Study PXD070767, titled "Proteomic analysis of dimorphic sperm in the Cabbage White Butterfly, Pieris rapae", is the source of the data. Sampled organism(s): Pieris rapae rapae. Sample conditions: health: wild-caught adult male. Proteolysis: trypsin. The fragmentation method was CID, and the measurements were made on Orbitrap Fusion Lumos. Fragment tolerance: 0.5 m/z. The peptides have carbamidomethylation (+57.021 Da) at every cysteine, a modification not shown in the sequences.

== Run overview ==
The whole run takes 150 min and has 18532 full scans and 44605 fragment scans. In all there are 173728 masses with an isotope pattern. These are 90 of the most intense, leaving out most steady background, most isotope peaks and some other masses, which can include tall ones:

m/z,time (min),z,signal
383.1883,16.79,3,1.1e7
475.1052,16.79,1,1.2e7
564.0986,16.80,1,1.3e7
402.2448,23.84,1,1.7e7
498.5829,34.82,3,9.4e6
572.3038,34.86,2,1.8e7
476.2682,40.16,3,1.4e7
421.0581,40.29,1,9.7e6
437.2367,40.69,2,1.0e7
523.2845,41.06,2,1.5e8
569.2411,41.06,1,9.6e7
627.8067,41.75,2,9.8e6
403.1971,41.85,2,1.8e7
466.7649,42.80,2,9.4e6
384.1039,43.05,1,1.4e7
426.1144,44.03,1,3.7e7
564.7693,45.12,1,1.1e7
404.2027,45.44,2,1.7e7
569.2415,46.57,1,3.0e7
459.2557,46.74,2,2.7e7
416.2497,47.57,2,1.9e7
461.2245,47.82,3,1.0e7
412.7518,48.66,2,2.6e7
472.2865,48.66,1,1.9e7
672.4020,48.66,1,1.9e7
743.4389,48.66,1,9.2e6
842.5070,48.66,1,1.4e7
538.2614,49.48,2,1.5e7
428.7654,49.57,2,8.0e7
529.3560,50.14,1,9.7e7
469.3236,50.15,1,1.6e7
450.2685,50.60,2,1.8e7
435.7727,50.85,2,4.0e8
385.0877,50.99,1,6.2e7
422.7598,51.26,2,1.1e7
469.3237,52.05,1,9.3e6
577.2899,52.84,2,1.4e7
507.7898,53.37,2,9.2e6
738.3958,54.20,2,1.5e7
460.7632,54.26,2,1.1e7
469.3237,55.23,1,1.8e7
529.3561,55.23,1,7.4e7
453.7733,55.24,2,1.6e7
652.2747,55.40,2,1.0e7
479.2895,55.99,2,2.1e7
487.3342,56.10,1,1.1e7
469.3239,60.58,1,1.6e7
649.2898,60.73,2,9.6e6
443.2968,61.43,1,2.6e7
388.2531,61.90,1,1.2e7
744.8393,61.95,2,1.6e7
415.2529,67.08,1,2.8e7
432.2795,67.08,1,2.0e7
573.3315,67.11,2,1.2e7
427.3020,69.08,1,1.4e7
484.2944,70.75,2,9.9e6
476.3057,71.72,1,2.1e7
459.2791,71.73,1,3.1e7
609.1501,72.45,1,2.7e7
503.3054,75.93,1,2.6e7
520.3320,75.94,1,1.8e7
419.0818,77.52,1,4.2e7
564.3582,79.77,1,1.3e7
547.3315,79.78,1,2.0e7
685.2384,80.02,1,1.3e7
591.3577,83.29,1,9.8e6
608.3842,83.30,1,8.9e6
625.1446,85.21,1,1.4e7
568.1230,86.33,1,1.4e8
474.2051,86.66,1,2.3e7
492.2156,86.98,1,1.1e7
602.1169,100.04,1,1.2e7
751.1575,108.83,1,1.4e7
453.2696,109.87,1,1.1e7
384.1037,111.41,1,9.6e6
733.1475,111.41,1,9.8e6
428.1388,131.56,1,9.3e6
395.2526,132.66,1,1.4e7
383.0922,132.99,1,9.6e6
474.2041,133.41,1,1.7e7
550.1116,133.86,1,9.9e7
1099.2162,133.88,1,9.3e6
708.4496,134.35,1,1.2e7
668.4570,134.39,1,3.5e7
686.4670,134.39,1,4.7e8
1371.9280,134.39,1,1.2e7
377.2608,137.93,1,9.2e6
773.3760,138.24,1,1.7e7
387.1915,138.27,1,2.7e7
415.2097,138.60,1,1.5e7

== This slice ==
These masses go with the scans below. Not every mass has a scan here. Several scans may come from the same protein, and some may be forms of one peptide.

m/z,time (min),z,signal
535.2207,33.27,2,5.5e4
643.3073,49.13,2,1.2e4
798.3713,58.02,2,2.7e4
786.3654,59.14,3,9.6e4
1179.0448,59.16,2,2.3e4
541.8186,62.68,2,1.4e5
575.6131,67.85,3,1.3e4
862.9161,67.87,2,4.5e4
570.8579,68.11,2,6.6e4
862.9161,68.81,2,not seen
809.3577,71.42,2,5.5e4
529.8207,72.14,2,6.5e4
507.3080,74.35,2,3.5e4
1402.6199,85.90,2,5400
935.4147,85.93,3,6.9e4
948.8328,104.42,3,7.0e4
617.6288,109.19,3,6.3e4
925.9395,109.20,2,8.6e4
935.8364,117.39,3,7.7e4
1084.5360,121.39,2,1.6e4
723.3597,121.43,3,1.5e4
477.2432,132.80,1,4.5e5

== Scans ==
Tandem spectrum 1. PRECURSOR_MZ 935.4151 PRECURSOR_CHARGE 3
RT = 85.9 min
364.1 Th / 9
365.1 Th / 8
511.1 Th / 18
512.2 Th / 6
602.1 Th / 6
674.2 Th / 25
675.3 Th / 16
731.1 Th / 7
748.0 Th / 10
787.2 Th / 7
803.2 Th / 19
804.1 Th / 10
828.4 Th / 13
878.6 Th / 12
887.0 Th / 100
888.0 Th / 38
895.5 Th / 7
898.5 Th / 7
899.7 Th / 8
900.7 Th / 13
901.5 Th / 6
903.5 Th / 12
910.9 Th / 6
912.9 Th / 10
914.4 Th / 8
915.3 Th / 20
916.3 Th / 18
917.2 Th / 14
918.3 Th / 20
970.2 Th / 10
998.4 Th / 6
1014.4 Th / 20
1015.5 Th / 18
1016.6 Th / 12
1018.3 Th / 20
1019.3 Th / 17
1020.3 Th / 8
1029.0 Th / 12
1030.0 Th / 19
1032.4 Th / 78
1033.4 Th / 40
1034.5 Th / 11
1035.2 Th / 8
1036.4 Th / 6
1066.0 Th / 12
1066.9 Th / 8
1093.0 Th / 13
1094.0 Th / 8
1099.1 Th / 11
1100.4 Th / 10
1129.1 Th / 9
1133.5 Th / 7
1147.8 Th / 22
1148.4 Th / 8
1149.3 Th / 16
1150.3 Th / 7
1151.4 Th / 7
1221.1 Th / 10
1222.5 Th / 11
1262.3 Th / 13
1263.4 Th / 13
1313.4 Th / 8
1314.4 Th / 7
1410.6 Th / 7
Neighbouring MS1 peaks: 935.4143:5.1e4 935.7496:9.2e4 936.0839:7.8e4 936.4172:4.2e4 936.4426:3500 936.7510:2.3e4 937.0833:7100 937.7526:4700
Matched peaks:
| m/z | ion |
|---|---|
| 887.0 | y14²⁺ |
| 1032.4 | b12 |
| 1033.4 | b12 iso1 |
| 674.2 | y5 |
| 1147.8 | b22²⁺ |
| 1014.4 | b12-H2O |
| 915.3 | b11-H2O |
| 1018.3 | y8 |
| 803.2 | y6 |
| 511.1 | y4 |
| 1149.3 | y9 |
| 828.4 | b17²⁺ |
| 1093.0 | y20²⁺ |
| 1066.0 | b21²⁺ |
| 1029.0 | y18²⁺ |
| 804.1 | y6 iso1 |
| 1221.1 | b23²⁺ |
| 364.1 | y3 |
| 914.4 | y7-NH3 |
| 787.2 | b9-H2O |
| 1150.3 | y9 iso1 |
| 512.2 | y4 iso1 |
| 602.1 | b6-H2O |
Likeliest peptide: VATYNAGAGGAVPSEFYMSQEYFCGK
Est. probability: 90%

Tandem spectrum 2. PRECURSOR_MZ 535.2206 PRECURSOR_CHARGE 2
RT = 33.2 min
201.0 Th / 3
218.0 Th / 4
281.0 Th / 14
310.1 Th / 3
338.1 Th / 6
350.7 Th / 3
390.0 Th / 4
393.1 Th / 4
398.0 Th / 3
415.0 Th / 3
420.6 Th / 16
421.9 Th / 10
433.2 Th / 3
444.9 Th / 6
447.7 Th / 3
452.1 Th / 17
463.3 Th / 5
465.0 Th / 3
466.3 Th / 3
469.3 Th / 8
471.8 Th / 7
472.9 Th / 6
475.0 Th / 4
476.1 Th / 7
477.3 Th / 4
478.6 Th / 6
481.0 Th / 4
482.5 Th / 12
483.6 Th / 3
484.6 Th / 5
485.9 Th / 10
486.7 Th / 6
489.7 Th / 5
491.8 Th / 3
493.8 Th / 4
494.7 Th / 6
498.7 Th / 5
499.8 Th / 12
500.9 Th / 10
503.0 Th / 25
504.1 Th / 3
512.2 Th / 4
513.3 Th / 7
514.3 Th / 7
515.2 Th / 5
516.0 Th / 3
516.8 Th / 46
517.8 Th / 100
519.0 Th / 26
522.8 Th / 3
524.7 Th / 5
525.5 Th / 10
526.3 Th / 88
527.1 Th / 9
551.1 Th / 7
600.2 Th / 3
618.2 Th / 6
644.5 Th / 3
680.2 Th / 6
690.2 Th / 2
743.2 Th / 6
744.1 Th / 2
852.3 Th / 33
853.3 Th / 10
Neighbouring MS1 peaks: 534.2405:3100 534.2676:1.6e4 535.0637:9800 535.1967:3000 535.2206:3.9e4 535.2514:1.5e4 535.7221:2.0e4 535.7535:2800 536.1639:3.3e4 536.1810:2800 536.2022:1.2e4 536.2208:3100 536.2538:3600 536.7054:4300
Matched peaks:
| m/z | ion |
|---|---|
| 526.3 | precursor-H2O²⁺ |
| 852.3 | y7 |
| 452.1 | y3 |
| 853.3 | y7 iso1 |
| 551.1 | y4 |
| 338.1 | y2 |
| 680.2 | y5 |
| 618.2 | b6 |
| 218.0 | b2 |
| 390.0 | b4 |
| 600.2 | b6-H2O |
Likeliest peptide: GCGDEVNYR
Est. probability: 99%

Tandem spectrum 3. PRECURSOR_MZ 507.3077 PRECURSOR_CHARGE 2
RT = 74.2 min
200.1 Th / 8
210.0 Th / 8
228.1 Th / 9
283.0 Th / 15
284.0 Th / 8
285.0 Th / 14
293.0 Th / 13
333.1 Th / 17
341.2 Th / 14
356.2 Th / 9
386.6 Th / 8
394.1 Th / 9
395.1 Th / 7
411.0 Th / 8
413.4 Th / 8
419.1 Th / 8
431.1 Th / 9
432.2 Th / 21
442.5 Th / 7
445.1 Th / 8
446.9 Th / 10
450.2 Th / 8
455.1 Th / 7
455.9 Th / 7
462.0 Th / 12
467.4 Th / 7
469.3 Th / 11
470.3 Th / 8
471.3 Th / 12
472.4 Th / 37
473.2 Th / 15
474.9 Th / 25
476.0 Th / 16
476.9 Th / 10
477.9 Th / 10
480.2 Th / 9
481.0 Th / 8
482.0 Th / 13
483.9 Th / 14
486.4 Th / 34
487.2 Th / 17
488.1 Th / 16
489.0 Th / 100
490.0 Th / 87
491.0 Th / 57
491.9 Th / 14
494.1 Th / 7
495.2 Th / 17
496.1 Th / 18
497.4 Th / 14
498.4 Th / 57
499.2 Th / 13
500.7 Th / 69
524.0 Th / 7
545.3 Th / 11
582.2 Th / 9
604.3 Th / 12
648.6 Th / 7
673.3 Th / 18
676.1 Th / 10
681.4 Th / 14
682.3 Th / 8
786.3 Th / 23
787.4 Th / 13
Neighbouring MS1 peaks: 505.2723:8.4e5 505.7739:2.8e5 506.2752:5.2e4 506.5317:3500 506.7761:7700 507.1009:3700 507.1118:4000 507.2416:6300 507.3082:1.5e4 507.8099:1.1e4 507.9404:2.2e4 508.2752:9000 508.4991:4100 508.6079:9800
Matched peaks:
| m/z | ion |
|---|---|
| 498.4 | precursor-H2O²⁺ |
| 786.3 | y7 |
| 432.2 | y4 |
| 673.3 | y6 |
| 333.1 | y3 |
| 681.4 | b6 |
| 341.2 | b3 |
| 787.4 | y7 iso1 |
| 545.3 | y5 |
| 469.3 | b4 |
| 228.1 | b2 |
| 582.2 | b5 |
| 200.1 | a2 |
| 210.0 | b2-H2O |
| 682.3 | b6 iso1 |
| 450.2 | y8²⁺ |
Likeliest peptide: NLLQLVSAR
Est. probability: 98%

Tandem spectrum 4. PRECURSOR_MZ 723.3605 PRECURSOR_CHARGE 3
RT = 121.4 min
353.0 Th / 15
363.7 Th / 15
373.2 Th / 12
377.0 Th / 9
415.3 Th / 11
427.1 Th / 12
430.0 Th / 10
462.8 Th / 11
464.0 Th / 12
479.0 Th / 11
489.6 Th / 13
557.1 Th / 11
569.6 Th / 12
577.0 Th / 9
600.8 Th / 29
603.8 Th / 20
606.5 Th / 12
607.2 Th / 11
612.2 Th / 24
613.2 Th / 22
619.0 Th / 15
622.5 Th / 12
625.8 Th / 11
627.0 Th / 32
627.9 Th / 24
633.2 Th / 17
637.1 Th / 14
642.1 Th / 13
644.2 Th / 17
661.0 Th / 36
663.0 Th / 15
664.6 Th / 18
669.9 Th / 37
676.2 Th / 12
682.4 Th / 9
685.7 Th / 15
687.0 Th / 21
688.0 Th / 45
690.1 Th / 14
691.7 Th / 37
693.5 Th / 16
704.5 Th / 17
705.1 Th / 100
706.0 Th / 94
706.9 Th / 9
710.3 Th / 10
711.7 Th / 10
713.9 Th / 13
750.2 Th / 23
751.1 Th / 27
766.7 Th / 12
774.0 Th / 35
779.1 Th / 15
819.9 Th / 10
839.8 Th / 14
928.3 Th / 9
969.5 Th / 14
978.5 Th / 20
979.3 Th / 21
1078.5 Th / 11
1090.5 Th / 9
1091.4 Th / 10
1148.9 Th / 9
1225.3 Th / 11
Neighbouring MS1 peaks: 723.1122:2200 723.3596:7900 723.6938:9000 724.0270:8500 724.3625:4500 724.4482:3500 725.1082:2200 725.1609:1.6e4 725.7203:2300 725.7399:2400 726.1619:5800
Matched peaks:
| m/z | ion |
|---|---|
| 612.2 | y5 |
| 750.2 | b6 |
| 779.1 | b13²⁺ |
| 637.1 | b5 |
| 766.7 | y13²⁺ |
| 1078.5 | b9 |
| 1090.5 | y9 |
Likeliest peptide: NVYLFISQLYSDIYNMGK
Est. probability: 90%

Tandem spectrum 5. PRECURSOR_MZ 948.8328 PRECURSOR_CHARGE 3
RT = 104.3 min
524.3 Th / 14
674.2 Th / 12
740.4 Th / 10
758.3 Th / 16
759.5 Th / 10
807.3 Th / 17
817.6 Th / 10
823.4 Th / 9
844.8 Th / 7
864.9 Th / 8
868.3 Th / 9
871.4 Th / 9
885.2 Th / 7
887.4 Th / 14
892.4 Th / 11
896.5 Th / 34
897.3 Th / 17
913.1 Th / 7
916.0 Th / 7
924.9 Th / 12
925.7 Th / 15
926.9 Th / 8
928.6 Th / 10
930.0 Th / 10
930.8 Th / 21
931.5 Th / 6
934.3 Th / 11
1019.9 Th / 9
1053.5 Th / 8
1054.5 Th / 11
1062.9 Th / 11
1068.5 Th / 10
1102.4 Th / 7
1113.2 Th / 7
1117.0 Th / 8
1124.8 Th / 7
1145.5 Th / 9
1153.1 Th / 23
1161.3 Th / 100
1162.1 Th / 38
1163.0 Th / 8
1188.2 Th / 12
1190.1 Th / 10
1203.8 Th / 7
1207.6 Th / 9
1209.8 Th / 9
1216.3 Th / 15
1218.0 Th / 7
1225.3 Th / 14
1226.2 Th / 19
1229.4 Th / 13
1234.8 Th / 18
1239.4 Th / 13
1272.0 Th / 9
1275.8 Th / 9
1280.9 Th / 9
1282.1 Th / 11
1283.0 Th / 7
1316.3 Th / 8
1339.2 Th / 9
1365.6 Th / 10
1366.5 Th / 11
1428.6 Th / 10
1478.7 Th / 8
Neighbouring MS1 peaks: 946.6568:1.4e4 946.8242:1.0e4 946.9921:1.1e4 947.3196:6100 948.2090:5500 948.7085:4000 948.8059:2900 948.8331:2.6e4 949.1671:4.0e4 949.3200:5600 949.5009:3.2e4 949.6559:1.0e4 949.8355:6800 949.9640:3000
Matched peaks:
| m/z | ion |
|---|---|
| 1161.3 | y20²⁺ |
| 896.5 | y15²⁺ |
| 807.3 | y6 |
| 524.3 | b5 |
| 1282.1 | y22²⁺ |
| 1365.6 | y11 |
| 1068.5 | y8 |
| 817.6 | b8 or y21³⁺ |
| 740.4 | b14²⁺ |
| 1019.9 | b19²⁺ |
| 1339.2 | y23²⁺ |
| 1053.5 | b10 |
Likeliest peptide: APLLEPVPHVPTIDSPLNFLNFEER
Est. probability: 90%

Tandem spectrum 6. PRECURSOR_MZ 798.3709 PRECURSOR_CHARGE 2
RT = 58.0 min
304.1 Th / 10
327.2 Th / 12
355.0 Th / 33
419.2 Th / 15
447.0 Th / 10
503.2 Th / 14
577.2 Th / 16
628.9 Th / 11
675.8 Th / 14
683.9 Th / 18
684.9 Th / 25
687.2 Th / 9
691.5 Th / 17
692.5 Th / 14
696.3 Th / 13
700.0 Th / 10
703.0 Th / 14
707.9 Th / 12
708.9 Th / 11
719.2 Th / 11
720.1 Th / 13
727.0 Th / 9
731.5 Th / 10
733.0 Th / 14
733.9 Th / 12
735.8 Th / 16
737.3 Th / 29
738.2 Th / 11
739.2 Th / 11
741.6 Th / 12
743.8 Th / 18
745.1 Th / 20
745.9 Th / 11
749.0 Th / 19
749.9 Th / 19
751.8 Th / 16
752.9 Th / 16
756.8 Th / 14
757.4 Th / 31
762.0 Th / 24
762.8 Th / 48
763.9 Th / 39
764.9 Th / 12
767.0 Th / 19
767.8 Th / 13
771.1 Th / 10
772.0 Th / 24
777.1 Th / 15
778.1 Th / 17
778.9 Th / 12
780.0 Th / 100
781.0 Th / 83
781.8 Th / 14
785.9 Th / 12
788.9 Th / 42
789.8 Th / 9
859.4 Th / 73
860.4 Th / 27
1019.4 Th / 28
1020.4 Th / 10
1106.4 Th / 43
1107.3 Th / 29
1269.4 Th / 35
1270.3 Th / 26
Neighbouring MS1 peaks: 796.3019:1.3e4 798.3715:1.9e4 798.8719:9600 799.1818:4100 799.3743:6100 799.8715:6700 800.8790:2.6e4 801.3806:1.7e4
Matched peaks:
| m/z | ion |
|---|---|
| 859.4 | y7 |
| 1106.4 | y9 |
| 1269.4 | y10 |
| 737.3 | b6 |
| 1107.3 | y9 iso1 |
| 1019.4 | y8 |
| 860.4 | y7 iso1 |
| 1270.3 | y10 iso1 |
| 577.2 | b5 |
| 419.2 | y3 |
| 720.1 | b6-NH3 |
| 327.2 | b3 |
| 738.2 | b6 iso1 |
| 719.2 | b6-H2O |
| 1020.4 | y8 iso1 |
| 304.1 | y2 |
Likeliest peptide: VNIYSCPETIDER
Est. probability: 99%

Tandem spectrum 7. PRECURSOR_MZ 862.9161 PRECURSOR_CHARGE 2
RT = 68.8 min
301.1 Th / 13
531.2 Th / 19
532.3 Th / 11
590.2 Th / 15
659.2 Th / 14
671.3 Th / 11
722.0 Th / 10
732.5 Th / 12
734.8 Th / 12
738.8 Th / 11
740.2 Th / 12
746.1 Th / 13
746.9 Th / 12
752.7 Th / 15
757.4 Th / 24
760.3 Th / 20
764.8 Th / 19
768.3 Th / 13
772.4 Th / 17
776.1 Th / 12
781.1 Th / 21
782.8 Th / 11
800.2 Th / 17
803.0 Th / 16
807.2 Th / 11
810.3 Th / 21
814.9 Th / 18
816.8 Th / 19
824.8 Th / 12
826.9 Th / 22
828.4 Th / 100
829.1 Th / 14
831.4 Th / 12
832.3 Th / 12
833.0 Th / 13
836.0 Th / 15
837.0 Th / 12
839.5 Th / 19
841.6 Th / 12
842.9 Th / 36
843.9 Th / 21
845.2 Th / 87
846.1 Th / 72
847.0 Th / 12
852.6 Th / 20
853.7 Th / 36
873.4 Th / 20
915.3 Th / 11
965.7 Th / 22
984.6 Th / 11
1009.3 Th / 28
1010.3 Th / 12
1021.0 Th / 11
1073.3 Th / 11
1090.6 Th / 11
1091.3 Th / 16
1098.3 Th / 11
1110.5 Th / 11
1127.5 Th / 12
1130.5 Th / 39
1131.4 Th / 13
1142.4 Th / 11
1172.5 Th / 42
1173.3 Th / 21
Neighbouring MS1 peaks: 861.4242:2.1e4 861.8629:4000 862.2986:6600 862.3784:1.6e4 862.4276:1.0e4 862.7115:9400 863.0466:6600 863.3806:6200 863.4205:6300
Matched peaks:
| m/z | ion |
|---|---|
| 1130.5 | y11 |
| 853.7 | precursor-H2O²⁺ |
| 781.1 | b7 |
| 760.3 | y7 |
| 873.4 | y8 |
| 531.2 | y5 |
| 659.2 | y6 |
| 1131.4 | y11 iso1 |
Likeliest peptide: FCSTVGEALTQGGLER
Est. probability: 90%

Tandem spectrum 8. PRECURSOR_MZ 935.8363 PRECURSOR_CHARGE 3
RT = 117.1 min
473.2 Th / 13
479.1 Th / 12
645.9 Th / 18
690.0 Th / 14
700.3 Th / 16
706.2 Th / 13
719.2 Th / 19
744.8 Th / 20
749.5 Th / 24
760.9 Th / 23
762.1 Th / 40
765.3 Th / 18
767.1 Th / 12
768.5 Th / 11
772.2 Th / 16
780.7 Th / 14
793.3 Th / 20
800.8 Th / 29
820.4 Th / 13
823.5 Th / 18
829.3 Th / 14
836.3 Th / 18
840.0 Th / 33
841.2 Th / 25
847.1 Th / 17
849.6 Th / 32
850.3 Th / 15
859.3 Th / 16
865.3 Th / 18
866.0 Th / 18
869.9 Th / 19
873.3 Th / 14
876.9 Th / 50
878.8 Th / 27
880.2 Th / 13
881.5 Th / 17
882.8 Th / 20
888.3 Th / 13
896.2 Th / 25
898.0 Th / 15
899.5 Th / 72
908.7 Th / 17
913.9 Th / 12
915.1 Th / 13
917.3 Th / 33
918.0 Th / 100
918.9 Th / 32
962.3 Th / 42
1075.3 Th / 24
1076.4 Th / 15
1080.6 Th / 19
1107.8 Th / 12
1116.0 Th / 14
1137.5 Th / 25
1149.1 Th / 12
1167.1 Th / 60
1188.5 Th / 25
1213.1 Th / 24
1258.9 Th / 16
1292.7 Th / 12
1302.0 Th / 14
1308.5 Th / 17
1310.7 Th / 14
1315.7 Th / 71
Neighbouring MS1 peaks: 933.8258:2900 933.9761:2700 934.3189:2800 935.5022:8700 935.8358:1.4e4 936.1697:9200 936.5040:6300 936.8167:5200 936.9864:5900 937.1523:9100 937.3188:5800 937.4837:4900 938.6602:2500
Matched peaks:
| m/z | ion |
|---|---|
| 1315.7 | b25²⁺ |
| 1167.1 | b22²⁺ |
| 962.3 | y8 |
| 1137.5 | b11 |
| 1188.5 | y10 |
| 1075.3 | y9 |
| 865.3 | b17²⁺ |
| 700.3 | y6 |
| 1076.4 | y9 iso1 |
| 829.3 | y7-H2O |
| 473.2 | y4 |
Likeliest peptide: LPPLTAASCIITSGSFILDFNIQGIR with an M+1 precursor
Est. probability: 85%

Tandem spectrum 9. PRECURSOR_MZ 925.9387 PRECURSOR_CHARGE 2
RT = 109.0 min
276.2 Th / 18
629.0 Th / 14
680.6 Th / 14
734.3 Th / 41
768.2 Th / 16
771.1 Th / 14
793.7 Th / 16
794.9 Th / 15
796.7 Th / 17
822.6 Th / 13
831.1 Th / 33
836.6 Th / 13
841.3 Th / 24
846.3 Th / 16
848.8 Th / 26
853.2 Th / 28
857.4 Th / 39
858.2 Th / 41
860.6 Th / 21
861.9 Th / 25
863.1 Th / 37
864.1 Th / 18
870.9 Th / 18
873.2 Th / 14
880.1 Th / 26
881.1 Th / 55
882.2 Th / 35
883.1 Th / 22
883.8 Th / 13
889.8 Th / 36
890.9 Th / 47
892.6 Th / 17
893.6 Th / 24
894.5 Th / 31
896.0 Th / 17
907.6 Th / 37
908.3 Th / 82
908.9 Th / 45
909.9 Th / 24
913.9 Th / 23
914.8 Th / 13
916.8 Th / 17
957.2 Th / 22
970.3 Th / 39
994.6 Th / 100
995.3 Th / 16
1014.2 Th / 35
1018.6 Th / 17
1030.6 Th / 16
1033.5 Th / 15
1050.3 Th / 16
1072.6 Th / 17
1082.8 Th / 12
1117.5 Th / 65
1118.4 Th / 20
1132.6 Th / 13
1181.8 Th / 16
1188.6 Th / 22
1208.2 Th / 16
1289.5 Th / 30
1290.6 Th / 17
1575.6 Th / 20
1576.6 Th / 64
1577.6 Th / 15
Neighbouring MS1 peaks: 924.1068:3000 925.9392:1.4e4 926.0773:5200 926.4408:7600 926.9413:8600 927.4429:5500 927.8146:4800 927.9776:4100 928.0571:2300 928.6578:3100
Matched peaks:
| m/z | ion |
|---|---|
| 994.6 | y9 |
| 1117.5 | b10 |
| 881.1 | y8 |
| 734.3 | y7 |
| 970.3 | b9 |
| 857.4 | b8 |
| 882.2 | y8 iso1 |
| 1289.5 | b12 |
| 1188.6 | b11 |
| 1118.4 | b10 iso1 |
| 1575.6 | b15 |
| 276.2 | y2 |
| 1290.6 | b12 iso1 |
| 916.8 | precursor-H2O²⁺ |
| 1208.2 | y11 |
Likeliest peptide: ALCNALDVLFATSAQPC
Est. probability: 90%

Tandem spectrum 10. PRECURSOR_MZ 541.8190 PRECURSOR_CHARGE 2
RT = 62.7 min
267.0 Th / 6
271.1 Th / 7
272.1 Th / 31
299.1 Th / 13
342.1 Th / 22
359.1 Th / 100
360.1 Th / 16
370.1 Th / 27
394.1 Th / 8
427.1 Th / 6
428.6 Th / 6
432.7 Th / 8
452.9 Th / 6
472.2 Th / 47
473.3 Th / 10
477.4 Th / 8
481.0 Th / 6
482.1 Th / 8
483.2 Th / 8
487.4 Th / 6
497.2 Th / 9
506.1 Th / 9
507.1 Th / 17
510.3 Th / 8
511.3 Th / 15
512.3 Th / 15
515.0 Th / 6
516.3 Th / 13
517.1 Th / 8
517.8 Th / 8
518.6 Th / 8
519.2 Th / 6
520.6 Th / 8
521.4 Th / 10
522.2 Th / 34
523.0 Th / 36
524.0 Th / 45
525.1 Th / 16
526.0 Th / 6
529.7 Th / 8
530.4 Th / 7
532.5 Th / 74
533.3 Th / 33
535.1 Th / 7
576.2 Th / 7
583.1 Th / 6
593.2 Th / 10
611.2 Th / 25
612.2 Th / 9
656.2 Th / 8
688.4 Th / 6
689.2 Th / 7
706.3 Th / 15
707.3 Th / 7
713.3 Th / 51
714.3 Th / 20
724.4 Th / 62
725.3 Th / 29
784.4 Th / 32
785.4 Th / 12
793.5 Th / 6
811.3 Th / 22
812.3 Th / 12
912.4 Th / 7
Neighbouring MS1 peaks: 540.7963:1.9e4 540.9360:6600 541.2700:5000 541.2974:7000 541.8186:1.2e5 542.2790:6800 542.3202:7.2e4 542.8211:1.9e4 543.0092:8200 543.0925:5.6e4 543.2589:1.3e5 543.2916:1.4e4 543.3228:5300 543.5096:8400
Matched peaks:
| m/z | ion |
|---|---|
| 359.1 | y3 |
| 532.5 | precursor-H2O²⁺ |
| 724.4 | b9 |
| 713.3 | y7 |
| 472.2 | y4 |
| 784.4 | y8 |
| 272.1 | y2 |
| 725.3 | b9 iso1 |
| 370.1 | b5 |
| 611.2 | b8 |
| 342.1 | a5 or y3-NH3 |
| 811.3 | b10 |
| 714.3 | y7 iso1 |
| 360.1 | y3 iso1 |
| 706.3 | b9-H2O |
| 299.1 | b4 |
| 785.4 | y8 iso1 |
| 812.3 | b10 iso1 |
| 593.2 | b8-H2O |
| 473.3 | y4 iso1 |
| 612.2 | b8 iso1 |
| 656.2 | y6 |
| 912.4 | y10 |
| 271.1 | a4 |
| 707.3 | b9-H2O iso1 |
| 427.1 | b6 |
Likeliest peptide: GLGAAGLALSPR
Est. probability: 99%

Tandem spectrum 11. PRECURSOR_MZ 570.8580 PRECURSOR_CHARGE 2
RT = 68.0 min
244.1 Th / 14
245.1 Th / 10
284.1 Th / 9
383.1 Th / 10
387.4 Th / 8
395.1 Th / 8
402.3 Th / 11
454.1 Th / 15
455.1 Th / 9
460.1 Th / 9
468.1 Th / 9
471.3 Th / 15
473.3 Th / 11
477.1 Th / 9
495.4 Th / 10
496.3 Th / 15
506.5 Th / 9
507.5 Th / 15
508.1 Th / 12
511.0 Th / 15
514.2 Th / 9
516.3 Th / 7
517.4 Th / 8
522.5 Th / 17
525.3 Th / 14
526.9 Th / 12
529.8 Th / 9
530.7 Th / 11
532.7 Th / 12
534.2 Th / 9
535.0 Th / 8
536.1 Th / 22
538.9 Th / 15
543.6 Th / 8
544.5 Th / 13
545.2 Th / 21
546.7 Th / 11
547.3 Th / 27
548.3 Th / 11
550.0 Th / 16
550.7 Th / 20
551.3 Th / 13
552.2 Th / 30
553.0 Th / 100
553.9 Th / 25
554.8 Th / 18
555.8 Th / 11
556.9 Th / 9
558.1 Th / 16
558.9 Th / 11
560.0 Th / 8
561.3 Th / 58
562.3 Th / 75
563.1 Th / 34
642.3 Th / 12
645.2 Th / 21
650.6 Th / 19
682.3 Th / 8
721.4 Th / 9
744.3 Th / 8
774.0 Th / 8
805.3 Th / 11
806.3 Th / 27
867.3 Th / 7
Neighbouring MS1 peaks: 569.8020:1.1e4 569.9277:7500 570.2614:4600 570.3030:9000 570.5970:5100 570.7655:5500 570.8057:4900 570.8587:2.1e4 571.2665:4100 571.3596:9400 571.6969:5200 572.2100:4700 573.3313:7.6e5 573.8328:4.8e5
Matched peaks:
| m/z | ion |
|---|---|
| 562.3 | precursor-H2O²⁺ |
| 645.2 | y6 |
| 496.3 | b5 |
| 544.5 | y5 |
| 473.3 | y4 |
| 402.3 | y3 |
| 721.4 | b8-H2O |
| 284.1 | b3 |
| 744.3 | y7 |
| 867.3 | b9 |
Likeliest peptide: LGILVTAAQVR
Est. probability: 99%

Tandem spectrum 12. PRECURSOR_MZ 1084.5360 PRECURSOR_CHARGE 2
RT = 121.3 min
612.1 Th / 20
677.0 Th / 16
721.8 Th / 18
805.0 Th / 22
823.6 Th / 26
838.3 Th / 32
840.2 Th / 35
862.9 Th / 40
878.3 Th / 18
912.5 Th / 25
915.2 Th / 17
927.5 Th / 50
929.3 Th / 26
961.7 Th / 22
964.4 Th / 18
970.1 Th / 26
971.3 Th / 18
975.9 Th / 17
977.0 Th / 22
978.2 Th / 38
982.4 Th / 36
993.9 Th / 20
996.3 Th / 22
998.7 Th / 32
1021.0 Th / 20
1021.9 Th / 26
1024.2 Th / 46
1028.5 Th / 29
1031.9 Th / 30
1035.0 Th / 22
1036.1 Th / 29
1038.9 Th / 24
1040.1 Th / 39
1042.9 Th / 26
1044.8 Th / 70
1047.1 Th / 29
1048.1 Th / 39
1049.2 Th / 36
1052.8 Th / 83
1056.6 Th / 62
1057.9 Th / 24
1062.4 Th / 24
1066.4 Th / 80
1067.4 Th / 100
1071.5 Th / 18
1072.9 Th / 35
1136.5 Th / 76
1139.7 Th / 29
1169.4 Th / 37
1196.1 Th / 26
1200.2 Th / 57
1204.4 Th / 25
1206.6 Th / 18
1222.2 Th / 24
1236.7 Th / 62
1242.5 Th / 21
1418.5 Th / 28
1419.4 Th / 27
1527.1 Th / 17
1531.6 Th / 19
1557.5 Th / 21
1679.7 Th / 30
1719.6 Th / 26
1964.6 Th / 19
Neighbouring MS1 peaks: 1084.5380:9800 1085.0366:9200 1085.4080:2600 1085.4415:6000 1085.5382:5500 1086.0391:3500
Matched peaks:
| m/z | ion |
|---|---|
| 927.5 | y8 |
| 978.2 | y16²⁺ |
| 840.2 | y14²⁺ or y7 |
| 1418.5 | y12 |
| 1419.4 | y12 iso1 |
| 1719.6 | b14 |
| 612.1 | y5 |
| 1531.6 | y13 |
Likeliest peptide: NVYLFISQLYSDIYNMGK
Est. probability: 90%

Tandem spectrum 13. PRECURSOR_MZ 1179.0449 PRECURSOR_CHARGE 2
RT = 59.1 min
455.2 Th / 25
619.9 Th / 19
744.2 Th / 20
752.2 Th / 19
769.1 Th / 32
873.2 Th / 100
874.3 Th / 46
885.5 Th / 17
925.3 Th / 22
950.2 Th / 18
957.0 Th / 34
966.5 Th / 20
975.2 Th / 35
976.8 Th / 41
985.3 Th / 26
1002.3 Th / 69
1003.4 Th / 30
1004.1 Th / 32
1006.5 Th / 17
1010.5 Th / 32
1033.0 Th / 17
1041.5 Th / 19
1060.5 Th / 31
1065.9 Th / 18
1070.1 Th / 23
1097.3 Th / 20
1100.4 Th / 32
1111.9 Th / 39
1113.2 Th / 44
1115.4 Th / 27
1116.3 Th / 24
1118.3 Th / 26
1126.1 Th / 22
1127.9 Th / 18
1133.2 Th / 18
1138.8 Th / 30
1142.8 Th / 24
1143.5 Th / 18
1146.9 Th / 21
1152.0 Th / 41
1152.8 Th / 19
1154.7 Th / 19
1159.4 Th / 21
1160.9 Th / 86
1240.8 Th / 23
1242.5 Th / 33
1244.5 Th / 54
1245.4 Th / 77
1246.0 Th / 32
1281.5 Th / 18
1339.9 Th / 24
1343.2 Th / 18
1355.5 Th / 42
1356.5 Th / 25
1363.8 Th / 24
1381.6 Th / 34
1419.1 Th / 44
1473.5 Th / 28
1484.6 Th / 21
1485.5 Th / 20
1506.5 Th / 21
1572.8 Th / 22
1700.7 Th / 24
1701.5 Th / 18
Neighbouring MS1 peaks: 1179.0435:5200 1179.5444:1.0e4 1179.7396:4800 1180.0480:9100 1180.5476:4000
Matched peaks:
| m/z | ion |
|---|---|
| 873.2 | y8 |
| 1002.3 | y9 |
| 1244.5 | y11 |
| 874.3 | y8 iso1 |
| 1113.2 | b10 |
| 1355.5 | b12 |
| 1242.5 | b11 |
| 769.1 | b7-NH3 |
| 1003.4 | y9 iso1 |
| 1115.4 | y10 |
| 985.3 | y9-NH3 |
| 1356.5 | b12 iso1 |
| 1484.6 | b13 |
| 1097.3 | y10-H2O |
| 1485.5 | b13 iso1 |
| 885.5 | b8 |
Likeliest peptide: NVDSQNQVDIEIEPTGQNNDK
Est. probability: 90%

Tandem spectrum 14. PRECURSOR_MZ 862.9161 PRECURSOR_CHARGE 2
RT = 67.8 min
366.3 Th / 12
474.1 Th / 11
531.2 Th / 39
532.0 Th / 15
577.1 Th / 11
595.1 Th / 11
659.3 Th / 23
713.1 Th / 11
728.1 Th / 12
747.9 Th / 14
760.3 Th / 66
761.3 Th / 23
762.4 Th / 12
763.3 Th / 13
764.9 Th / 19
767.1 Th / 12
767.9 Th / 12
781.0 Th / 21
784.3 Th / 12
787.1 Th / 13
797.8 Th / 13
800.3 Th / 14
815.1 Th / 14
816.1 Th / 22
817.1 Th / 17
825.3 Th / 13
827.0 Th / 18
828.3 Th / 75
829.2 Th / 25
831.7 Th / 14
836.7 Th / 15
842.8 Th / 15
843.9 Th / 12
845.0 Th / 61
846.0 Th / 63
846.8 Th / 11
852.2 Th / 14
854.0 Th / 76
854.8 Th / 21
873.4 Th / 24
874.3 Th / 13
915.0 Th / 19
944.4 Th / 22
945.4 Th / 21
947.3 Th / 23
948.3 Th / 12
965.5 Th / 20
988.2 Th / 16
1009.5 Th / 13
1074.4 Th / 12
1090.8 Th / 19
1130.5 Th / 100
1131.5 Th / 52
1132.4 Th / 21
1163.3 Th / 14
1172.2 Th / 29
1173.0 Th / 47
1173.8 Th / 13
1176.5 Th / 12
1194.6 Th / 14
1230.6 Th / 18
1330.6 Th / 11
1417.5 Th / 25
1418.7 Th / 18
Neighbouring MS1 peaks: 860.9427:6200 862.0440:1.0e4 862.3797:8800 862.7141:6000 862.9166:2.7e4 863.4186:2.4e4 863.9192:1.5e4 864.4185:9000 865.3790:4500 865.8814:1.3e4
The same precursor as scan 7. Shared peaks include scan 7's y5, y6, y7, y8 and y11.
Matched peaks:
| m/z | ion |
|---|---|
| 1130.5 | y11 |
| 854.0 | precursor-H2O²⁺ |
| 760.3 | y7 |
| 1131.5 | y11 iso1 |
| 531.2 | y5 |
| 1417.5 | y14 |
| 873.4 | y8 |
| 761.3 | y7 iso1 |
| 659.3 | y6 |
| 947.3 | b9-H2O |
| 944.4 | y9 |
| 965.5 | b9 |
| 1418.7 | y14 iso1 |
| 532.0 | y5 iso1 |
| 852.2 | b8 |
| 874.3 | y8 iso1 |
| 763.3 | b7-H2O |
| 948.3 | b9-H2O iso1 |
| 1176.5 | b11-H2O |
| 474.1 | y4 |
| 595.1 | b5 |
| 577.1 | b5-H2O |
| 1330.6 | y13 |
Likeliest peptide: FCSTVGEALTQGGLER
Est. probability: 99%

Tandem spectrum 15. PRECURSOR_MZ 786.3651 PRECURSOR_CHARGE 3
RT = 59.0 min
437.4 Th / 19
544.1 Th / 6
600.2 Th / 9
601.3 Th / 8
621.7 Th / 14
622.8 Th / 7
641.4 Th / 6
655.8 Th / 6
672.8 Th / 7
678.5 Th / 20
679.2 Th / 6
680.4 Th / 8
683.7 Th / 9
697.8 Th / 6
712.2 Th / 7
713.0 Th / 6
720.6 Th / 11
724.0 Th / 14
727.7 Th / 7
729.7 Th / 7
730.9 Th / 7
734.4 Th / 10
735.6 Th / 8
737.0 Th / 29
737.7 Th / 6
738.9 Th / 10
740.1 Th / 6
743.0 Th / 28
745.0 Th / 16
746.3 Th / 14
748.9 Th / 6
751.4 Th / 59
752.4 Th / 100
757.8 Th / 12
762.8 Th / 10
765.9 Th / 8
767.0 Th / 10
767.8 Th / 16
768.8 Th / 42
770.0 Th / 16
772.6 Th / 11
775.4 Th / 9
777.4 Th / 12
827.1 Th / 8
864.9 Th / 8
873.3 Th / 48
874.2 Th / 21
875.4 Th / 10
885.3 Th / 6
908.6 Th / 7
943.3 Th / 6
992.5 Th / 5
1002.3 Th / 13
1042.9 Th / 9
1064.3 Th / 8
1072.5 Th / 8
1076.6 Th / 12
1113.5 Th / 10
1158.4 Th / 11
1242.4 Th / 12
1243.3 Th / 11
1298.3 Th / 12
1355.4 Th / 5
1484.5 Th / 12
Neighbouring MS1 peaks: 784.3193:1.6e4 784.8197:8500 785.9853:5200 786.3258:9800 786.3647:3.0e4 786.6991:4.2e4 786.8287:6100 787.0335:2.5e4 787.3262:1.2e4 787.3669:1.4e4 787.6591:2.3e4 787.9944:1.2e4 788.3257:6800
Same neutral mass as scan 13, at another charge and at about the same time. Shared peaks include that scan's b8, b11, b12, b13, y8 and y9.
Matched peaks:
| m/z | ion |
|---|---|
| 873.3 | y8 |
| 737.0 | y13²⁺ |
| 743.0 | b13²⁺ |
| 874.2 | y8 iso1 |
| 678.5 | b12²⁺ |
| 437.4 | y8²⁺ |
| 621.7 | b11²⁺ |
| 1002.3 | y9 |
| 777.4 | y14-H2O²⁺ |
| 1242.4 | b11 |
| 1484.5 | b13 |
| 1243.3 | b11 iso1 |
| 600.2 | y5-H2O |
| 1072.5 | y19²⁺ |
| 727.7 | y13-H2O²⁺ |
| 544.1 | b5 |
| 885.3 | b8 |
| 1355.4 | b12 |
Likeliest peptide: NVDSQNQVDIEIEPTGQNNDK
Est. probability: 90%

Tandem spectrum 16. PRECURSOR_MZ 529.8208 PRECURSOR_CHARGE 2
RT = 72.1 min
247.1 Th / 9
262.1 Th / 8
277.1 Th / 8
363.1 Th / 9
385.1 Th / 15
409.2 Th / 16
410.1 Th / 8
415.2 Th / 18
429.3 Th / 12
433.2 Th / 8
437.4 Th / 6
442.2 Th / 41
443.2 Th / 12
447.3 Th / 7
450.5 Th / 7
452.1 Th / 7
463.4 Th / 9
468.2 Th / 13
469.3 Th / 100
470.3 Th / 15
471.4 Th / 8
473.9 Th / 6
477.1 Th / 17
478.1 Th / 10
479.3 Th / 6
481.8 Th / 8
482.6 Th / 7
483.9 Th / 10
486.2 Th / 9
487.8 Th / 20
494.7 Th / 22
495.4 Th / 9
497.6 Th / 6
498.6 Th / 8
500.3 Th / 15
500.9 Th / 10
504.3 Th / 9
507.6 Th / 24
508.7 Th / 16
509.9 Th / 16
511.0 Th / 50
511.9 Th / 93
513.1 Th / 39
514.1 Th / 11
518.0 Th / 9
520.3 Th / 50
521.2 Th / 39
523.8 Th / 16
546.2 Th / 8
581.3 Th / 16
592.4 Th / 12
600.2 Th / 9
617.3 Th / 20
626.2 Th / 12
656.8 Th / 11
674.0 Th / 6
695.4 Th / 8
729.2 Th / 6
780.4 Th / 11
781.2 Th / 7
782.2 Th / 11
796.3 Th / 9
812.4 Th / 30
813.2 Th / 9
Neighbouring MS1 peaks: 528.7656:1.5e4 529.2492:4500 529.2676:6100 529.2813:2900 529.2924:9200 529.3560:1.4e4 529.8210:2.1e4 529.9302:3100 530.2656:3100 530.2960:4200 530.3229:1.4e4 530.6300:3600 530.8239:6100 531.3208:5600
Matched peaks:
| m/z | ion |
|---|---|
| 442.2 | y4 |
| 812.4 | y8 |
| 617.3 | b6 |
| 415.2 | b4-H2O |
| 385.1 | y3 |
| 443.2 | y4 iso1 |
| 626.2 | y6 |
| 247.1 | b2 |
| 546.2 | b5 |
| 433.2 | b4 |
Likeliest peptide: FVSVLAGPLR
Est. probability: 99%

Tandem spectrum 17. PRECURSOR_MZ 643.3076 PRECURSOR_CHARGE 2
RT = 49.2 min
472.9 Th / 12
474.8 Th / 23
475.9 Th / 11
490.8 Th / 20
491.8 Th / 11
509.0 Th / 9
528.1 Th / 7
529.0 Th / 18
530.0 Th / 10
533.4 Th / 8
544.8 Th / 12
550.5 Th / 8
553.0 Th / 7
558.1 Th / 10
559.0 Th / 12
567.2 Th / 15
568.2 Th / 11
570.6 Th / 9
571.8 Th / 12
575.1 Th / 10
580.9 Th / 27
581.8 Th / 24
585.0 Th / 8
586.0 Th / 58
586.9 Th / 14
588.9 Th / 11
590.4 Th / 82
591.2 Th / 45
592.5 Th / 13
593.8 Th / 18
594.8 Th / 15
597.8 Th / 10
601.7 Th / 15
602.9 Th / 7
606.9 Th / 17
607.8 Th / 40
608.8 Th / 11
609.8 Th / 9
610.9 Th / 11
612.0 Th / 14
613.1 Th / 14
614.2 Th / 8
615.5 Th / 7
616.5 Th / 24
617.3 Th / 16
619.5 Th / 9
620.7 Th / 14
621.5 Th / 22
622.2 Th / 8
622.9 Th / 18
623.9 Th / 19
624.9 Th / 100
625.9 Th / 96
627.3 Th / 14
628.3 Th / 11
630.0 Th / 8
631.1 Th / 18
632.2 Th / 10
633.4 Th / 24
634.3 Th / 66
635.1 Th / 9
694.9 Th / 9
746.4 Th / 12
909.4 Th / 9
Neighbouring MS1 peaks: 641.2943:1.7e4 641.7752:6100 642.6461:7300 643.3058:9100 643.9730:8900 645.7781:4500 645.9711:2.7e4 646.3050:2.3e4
Matched peaks:
| m/z | ion |
|---|---|
| 634.3 | precursor-H2O²⁺ |
| 746.4 | y7 |
| 909.4 | y8 |
Likeliest peptide: CSEYTNAIISK
Est. probability: 45%

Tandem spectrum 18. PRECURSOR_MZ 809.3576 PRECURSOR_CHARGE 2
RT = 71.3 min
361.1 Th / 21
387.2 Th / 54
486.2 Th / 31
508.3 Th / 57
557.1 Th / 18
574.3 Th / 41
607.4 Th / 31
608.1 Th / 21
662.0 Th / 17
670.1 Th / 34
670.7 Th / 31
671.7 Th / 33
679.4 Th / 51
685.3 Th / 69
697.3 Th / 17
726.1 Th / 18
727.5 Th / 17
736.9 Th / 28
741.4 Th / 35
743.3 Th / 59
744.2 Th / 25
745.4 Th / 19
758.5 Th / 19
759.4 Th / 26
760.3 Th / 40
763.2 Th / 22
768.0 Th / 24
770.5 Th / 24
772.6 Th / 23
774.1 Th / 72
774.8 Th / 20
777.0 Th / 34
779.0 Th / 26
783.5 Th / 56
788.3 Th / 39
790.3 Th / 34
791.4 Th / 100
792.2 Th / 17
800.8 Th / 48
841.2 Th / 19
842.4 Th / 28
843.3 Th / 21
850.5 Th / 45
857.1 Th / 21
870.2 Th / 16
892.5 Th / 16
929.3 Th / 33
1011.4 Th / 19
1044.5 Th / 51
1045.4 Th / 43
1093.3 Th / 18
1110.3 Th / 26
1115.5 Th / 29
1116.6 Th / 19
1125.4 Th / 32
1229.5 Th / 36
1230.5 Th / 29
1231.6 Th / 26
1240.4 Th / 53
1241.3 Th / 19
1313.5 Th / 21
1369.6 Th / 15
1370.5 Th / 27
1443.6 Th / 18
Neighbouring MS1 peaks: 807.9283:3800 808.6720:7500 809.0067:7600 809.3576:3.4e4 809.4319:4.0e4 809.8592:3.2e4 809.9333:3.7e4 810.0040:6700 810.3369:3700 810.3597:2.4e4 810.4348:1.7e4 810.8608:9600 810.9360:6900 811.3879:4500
Matched peaks:
| m/z | ion |
|---|---|
| 685.3 | y11²⁺ |
| 508.3 | y4 |
| 1240.4 | y10 |
| 850.5 | y7 |
| 1125.4 | y9 |
| 607.4 | y5 |
| 1110.3 | b9 |
| 361.1 | y3 |
| 1011.4 | b8 |
| 1241.3 | y10 iso1 |
| 1093.3 | b9-NH3 |
| 1443.6 | a12 |
| 1369.6 | y11 |
Likeliest peptide: TFEDDCDQVFTIK
Est. probability: 99%

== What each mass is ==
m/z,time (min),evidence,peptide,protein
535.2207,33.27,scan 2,GCGDEVNYR,EF-hand domain-containing protein (A0A821Q344)
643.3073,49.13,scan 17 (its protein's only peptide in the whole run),CSEYTNAIISK (only a guess),"Isocitrate dehydrogenase [NAD] subunit, mitochondrial (A0A9P0T8J8), if the peptide is right (rests on one peptide)"
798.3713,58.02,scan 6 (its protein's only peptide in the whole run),VNIYSCPETIDER,V-type proton ATPase subunit a (A0A9P0TZU5) (rests on one peptide)
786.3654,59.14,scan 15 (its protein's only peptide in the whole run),NVDSQNQVDIEIEPTGQNNDK,Uncharacterized protein (A0A821TST3) (rests on one peptide)
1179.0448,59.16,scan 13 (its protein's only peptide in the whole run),NVDSQNQVDIEIEPTGQNNDK,Uncharacterized protein (A0A821TST3) (rests on one peptide)
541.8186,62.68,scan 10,GLGAAGLALSPR,EF-hand domain-containing protein (A0A821Q344)
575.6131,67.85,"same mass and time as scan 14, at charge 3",FCSTVGEALTQGGLER,EF-hand domain-containing protein (A0A821Q344)
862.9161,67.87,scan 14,FCSTVGEALTQGGLER,EF-hand domain-containing protein (A0A821Q344)
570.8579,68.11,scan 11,LGILVTAAQVR,EF-hand domain-containing protein (A0A821Q344)
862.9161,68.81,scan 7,FCSTVGEALTQGGLER,EF-hand domain-containing protein (A0A821Q344)
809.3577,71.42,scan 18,TFEDDCDQVFTIK,EF-hand domain-containing protein (A0A821Q344)
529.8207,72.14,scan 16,FVSVLAGPLR,EF-hand domain-containing protein (A0A821Q344)
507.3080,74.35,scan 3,NLLQLVSAR,EF-hand domain-containing protein (A0A821Q344)
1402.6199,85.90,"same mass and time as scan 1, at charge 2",VATYNAGAGGAVPSEFYMSQEYFCGK,Uncharacterized protein (A0A821TPQ8)
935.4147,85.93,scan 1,VATYNAGAGGAVPSEFYMSQEYFCGK,Uncharacterized protein (A0A821TPQ8)
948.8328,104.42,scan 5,APLLEPVPHVPTIDSPLNFLNFEER,EF-hand domain-containing protein (A0A821Q344)
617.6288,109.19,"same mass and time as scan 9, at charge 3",ALCNALDVLFATSAQPC,EF-hand domain-containing protein (A0A821Q344)
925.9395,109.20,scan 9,ALCNALDVLFATSAQPC,EF-hand domain-containing protein (A0A821Q344)
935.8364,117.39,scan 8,LPPLTAASCIITSGSFILDFNIQGIR with an M+1 precursor,Uncharacterized protein (A0A821TPQ8)
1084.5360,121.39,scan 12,NVYLFISQLYSDIYNMGK,Uncharacterized protein (A0A821TPQ8)
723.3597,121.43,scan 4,NVYLFISQLYSDIYNMGK,Uncharacterized protein (A0A821TPQ8)
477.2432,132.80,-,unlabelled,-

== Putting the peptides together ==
- Scans 1, 4, 8 and 12: 3 peptides of Uncharacterized protein (PMACD_LOCUS9057, A0A821TPQ8, Pieris macdunnoughi). These scans cover residues 126-169 and 253-278 of its 456 residues.
- Scans 2, 3, 5, 7, 9, 10, 11, 14, 16 and 18: 9 peptides of EF-hand domain-containing protein (PMACD_LOCUS4461, A0A821Q344, Pieris macdunnoughi). These scans cover residues 51-60, 345-357, 442-452, 546-557, 580-620, 668-676 and 690-715 of its 715 residues.